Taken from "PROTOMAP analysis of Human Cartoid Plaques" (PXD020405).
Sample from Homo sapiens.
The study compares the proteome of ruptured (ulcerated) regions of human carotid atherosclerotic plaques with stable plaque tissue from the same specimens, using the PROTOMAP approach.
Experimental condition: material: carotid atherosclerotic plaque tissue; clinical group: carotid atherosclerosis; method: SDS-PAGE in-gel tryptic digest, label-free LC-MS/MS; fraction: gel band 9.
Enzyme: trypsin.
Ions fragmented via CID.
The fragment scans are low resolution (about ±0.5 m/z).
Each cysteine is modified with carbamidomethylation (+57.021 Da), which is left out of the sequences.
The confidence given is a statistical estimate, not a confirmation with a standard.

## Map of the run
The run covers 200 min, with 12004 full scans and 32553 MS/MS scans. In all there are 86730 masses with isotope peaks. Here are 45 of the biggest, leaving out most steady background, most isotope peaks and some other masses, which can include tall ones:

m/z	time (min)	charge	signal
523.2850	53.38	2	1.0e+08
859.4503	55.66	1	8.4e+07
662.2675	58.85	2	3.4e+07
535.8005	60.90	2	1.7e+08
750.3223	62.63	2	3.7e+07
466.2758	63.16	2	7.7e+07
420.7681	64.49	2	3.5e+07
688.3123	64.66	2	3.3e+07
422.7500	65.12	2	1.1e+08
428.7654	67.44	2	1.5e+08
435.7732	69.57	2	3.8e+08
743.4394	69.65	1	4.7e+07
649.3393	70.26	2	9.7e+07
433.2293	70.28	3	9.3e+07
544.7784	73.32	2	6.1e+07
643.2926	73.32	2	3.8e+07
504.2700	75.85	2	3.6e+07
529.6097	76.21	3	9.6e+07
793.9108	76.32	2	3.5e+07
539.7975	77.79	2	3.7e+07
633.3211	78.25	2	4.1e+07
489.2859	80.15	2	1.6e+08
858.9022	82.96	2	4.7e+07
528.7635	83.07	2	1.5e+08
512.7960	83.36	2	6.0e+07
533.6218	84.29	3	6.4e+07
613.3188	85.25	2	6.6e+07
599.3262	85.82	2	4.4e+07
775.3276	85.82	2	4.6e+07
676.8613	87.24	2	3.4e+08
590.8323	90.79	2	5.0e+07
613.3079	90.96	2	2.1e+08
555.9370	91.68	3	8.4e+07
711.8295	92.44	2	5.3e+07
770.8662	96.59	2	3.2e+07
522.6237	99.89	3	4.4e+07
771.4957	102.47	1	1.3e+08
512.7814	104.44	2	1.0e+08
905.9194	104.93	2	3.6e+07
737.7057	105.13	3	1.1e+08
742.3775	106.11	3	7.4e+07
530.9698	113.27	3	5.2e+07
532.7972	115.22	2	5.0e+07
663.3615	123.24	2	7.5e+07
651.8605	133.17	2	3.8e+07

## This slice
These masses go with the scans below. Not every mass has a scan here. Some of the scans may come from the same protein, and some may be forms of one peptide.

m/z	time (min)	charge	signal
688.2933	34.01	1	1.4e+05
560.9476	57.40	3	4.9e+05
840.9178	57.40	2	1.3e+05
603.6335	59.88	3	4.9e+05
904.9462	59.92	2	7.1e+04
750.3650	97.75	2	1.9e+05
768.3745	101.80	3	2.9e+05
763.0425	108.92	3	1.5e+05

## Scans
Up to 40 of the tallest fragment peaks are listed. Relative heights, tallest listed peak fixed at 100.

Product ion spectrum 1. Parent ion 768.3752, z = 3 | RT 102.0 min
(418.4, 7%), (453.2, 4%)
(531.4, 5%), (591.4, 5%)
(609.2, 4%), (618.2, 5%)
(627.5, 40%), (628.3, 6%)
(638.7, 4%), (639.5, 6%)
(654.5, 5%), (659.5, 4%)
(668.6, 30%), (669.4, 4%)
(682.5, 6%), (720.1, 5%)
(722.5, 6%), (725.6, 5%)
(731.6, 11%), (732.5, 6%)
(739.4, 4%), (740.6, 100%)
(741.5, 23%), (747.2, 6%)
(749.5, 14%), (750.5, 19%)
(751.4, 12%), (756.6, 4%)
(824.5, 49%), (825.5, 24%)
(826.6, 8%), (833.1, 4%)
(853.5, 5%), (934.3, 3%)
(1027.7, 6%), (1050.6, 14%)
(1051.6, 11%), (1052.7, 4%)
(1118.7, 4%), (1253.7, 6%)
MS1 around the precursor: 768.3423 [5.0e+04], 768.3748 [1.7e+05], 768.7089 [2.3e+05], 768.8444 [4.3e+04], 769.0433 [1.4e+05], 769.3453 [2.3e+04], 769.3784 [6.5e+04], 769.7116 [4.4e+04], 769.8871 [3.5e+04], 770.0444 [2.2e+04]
What each peak is:
740.6  y6 or y13++
824.5  b7
627.5  y11++
825.5  b7 iso1
1050.6  b9
1051.6  b9 iso1
731.6  y13-H2O++
722.5  y6-H2O
1253.7  y11
1027.7  y9
682.5  b12++
639.5  y5
853.5  y7
725.6  b6
833.1  b15++
Candidates:
1. M(ox)IIDHVVPEPESSLTEAYEK 0.90

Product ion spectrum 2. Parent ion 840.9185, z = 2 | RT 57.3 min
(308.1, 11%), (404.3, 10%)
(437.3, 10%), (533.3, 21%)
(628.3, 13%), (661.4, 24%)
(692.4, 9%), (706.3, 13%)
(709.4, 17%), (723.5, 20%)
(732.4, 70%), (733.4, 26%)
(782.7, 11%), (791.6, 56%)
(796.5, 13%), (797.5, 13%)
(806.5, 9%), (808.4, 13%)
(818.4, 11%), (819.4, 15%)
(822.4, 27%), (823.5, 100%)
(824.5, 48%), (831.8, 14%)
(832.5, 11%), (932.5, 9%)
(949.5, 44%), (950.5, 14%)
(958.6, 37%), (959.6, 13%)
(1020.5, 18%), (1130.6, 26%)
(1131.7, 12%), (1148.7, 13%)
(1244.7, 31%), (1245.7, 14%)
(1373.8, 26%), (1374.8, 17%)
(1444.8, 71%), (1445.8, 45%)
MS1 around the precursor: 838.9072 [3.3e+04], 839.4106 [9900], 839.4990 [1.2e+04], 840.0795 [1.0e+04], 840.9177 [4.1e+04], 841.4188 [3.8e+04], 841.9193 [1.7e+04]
What each peak is:
1444.8  y13
732.4  y6
791.6  y14++
1445.8  y13 iso1
949.5  b9
958.6  y8
1244.7  y11
1373.8  y12
1130.6  y10 or b11-H2O
733.4  y6 iso1
661.4  y5
533.3  y4 or b5-H2O
1020.5  b10
1374.8  y12 iso1
819.4  b8-NH3
1245.7  y11 iso1
831.8  p-H2O++
950.5  b9 iso1
706.3  b7-NH3
1148.7  b11
959.6  y8 iso1
808.4  a8
818.4  b8-H2O
308.1  b3
437.3  b4
404.3  y3
932.5  b9-NH3
Candidates:
1. VHAENGDIIAQEQTR 0.99

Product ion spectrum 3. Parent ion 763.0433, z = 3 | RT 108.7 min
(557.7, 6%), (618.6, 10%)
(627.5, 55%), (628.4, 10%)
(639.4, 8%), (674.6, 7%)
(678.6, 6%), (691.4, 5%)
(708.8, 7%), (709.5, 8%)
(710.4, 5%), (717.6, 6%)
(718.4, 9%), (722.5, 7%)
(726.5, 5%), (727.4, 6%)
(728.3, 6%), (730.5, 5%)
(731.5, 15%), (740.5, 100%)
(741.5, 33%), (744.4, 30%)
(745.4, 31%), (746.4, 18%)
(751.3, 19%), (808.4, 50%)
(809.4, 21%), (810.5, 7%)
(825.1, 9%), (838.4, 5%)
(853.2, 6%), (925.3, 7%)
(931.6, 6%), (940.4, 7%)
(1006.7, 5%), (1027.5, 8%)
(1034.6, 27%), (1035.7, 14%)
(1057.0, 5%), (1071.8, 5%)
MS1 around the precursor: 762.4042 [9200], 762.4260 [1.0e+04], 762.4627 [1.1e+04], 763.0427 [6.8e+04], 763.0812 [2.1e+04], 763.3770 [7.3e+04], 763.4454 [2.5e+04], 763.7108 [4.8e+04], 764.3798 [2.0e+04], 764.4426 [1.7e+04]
Relative to scan 1, this peptide measures about 16.00 Da lighter. Shared peaks include that scan's y5, y9 and y11++. Shifted by that mass, divided by the ion's charge: that scan's b6 to 709.5, b7 to 808.4, b9 to 1034.6, b12++ to 674.6, b15++ to 825.1.
What each peak is:
740.5  y13++
627.5  y11++
808.4  b7
1034.6  b9
809.4  b7 iso1
731.5  y13-H2O++
1035.7  b9 iso1
825.1  b15++
709.5  b6
639.4  y5
1027.5  y9
674.6  b12++
940.4  y8
691.4  b6-H2O
710.4  b6 iso1
Candidates:
1. MIIDHVVPEPESSLTEAYEK 0.99

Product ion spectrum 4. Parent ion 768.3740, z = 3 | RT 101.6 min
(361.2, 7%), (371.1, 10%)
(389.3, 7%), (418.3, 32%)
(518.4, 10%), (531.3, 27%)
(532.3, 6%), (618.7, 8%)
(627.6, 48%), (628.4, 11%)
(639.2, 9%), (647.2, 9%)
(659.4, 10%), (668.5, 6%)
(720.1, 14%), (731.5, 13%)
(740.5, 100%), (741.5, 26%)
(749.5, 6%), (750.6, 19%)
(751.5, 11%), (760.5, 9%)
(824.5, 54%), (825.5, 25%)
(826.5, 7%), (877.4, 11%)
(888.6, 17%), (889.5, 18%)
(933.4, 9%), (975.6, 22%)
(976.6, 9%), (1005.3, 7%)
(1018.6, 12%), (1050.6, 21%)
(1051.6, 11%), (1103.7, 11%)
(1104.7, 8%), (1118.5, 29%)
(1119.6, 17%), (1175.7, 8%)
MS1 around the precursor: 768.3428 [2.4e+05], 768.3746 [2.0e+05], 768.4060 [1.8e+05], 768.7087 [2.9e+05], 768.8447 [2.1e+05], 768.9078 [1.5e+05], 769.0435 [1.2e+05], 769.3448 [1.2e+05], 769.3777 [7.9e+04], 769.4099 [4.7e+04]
Same precursor as scan 1 and at about the same time. Shared peaks include scan 1's b7, b9 and y11++.
What each peak is:
740.5  y6 or y13++
824.5  b7
627.6  y11++
825.5  b7 iso1
1050.6  b9
888.6  b16-H2O++
731.5  y13-H2O++
1051.6  b9 iso1
371.1  y6++
933.4  b17++
639.2  b11++ or y5
Candidates:
1. M(ox)IIDHVVPEPESSLTEAYEK 0.55
2. none of these 0.45

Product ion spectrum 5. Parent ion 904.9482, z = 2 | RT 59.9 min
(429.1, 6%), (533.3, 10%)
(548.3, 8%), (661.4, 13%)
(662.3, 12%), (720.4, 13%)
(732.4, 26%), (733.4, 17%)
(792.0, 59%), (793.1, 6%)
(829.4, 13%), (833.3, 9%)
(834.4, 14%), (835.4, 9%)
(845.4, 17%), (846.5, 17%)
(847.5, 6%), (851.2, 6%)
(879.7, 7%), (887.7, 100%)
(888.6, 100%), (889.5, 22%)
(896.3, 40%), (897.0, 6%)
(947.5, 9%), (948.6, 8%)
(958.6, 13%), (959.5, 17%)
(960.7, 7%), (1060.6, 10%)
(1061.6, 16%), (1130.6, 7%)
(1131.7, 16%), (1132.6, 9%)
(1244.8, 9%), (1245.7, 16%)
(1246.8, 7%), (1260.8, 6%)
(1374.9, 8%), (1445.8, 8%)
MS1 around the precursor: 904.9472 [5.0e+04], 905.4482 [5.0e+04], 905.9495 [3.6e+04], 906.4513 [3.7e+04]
Compared with scan 2, this peptide measures about 128.06 Da heavier. Recurring here: scan 2's y6, y8 and y11.
What each peak is:
896.3  p-H2O++
732.4  y6
845.4  y7
1131.7  b11-NH3
834.4  b8-NH3
661.4  y5 or b6-H2O
958.6  y8
533.3  y4
1060.6  b10-NH3
1244.8  y11
1132.6  b11-NH3 iso1
833.3  b8-H2O
947.5  b9-NH3
835.4  b8-NH3 iso1
548.3  b5-NH3
Candidates:
1. QVHAENGDIIAQEQTR 0.90

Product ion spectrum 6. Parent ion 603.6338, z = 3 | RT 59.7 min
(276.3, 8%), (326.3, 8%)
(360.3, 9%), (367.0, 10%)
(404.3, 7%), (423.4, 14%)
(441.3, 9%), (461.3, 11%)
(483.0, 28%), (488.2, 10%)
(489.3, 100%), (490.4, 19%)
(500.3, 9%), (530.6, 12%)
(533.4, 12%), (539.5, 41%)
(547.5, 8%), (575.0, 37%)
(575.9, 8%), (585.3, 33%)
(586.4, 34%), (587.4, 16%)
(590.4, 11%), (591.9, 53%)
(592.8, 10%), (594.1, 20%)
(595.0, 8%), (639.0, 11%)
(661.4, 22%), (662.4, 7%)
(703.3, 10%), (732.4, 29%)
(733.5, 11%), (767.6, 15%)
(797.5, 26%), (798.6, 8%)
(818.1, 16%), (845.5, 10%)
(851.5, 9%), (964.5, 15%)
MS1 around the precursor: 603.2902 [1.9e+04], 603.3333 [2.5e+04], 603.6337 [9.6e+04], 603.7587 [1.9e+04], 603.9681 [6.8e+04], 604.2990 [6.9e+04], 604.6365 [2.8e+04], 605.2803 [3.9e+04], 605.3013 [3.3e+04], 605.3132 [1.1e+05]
Same neutral mass as scan 5, at another charge and at about the same time. The peaks in common include scan 5's y4, y6 and y7.
What each peak is:
539.5  b10++
575.0  b11++
732.4  y6
483.0  b9++
661.4  y5
818.1  b15++
964.5  b9
767.6  b14++
423.4  y7++
533.4  y4
639.0  b12++
733.5  y6 iso1
367.0  y6++
845.5  y7
703.3  b13++
851.5  b8
547.5  b5-H2O
276.3  y2
404.3  y3
Candidates:
1. QVHAENGDIIAQEQTR 0.99

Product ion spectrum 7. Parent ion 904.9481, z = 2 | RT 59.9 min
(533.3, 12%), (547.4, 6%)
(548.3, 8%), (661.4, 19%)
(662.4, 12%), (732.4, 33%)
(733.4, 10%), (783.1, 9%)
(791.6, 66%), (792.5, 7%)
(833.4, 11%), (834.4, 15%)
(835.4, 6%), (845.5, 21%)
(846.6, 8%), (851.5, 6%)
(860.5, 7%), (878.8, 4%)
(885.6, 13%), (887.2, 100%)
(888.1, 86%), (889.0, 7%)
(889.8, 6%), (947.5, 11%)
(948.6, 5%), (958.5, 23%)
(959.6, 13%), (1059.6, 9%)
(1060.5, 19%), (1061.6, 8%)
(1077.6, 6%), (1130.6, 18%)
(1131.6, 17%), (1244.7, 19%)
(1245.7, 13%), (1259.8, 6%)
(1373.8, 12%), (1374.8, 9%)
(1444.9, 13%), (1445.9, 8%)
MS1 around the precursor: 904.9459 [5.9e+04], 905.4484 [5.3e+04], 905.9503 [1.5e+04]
Same precursor as scan 5 and at about the same time. Recurring here: scan 5's y4, y6, y7, y8 and y11.
What each peak is:
791.6  y14++
732.4  y6
958.5  y8
845.5  y7
1244.7  y11
1060.5  b10-NH3
661.4  y5 or b6-H2O
1130.6  y10
834.4  b8-NH3
1245.7  y11 iso1
1444.9  y13
959.6  y8 iso1
533.3  y4
1373.8  y12
947.5  b9-NH3
833.4  b8-H2O
733.4  y6 iso1
1374.8  y12 iso1
1059.6  b10-H2O
548.3  b5-NH3
846.6  y7 iso1
1445.9  y13 iso1
1061.6  b10-NH3 iso1
851.5  b8
1259.8  b12-NH3
1077.6  b10
547.4  b5-H2O
835.4  b8-NH3 iso1
948.6  b9-NH3 iso1
Candidates:
1. QVHAENGDIIAQEQTR 0.99

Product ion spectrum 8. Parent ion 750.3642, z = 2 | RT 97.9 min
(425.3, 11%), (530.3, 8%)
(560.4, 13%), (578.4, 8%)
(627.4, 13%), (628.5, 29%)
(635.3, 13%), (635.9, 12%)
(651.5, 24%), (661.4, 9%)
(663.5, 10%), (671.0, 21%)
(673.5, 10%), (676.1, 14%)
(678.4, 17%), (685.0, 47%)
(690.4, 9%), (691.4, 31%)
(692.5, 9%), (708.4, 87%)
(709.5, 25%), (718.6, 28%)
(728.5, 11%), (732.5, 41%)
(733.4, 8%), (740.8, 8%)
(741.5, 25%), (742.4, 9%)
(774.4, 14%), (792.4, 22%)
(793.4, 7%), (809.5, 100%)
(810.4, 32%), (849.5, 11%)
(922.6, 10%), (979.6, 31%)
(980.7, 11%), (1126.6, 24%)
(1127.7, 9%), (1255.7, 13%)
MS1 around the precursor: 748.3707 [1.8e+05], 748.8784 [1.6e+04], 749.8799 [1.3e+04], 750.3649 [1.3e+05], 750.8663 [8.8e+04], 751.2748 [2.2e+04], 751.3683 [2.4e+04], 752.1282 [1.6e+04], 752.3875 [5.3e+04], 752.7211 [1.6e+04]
What each peak is:
809.5  y8
708.4  y7
685.0  y13++ or b13++
810.4  y8 iso1
691.4  b6
979.6  y10
628.5  y12++
709.5  y7 iso1
741.5  p-H2O++
1126.6  y11
651.5  y6
792.4  b7
774.4  b7-H2O
560.4  b5-H2O
635.3  b12++
1255.7  y12
980.7  y10 iso1
849.5  b8
425.3  y4
673.5  b6-H2O
922.6  y9
690.4  y7-H2O
692.5  b6 iso1
1127.7  y11 iso1
793.4  b7 iso1
Candidates:
1. MLEM(ox)GITGPEGHVL 0.98

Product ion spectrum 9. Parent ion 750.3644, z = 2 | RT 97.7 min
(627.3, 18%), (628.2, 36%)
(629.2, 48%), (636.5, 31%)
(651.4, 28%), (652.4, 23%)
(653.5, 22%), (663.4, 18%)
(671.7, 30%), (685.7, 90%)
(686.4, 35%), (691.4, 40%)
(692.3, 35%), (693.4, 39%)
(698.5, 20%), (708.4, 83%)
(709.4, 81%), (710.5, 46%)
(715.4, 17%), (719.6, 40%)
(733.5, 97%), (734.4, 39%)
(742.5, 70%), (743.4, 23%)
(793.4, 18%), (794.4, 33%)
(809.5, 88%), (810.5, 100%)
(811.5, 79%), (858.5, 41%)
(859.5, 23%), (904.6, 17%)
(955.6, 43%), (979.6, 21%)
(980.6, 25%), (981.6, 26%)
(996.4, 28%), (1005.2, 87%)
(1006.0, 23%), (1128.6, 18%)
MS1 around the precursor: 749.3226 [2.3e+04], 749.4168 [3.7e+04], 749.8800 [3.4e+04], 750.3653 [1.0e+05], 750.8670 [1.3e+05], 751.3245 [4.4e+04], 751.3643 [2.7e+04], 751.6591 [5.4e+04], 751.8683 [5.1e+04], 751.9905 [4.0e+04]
The same precursor as scan 8 and at about the same time. The peaks in common include that scan's b6, y6, y7, y8 and y10.
What each peak is:
809.5  y8
708.4  y7
691.4  b6
651.4  y6
979.6  y10
663.4  a6
904.6  y9-H2O
Candidates:
1. MLEM(ox)GITGPEGHVL 0.65
2. M(ox)LEMGITGPEGHVL 0.10
3. none of these 0.25

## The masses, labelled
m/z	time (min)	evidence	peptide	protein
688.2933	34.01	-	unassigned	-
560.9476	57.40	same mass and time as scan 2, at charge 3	VHAENGDIIAQEQTR	DPYSL3
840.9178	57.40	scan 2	VHAENGDIIAQEQTR	DPYSL3
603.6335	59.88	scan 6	QVHAENGDIIAQEQTR	DPYSL3
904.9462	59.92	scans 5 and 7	QVHAENGDIIAQEQTR	DPYSL3
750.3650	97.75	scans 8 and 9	MLEM(ox)GITGPEGHVL	DPYSL3
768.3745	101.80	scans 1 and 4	M(ox)IIDHVVPEPESSLTEAYEK	DPYSL3
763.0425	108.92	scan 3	MIIDHVVPEPESSLTEAYEK	DPYSL3

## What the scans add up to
- Scans 1, 2, 3, 5, 6, 7 and 8: 4 peptides of Dihydropyrimidinase-related protein 3 (DPYSL3, Q14195). These scans cover residues 103-122 and 196-225 of its 570 residues. Scans 4 and 9 may belong here too.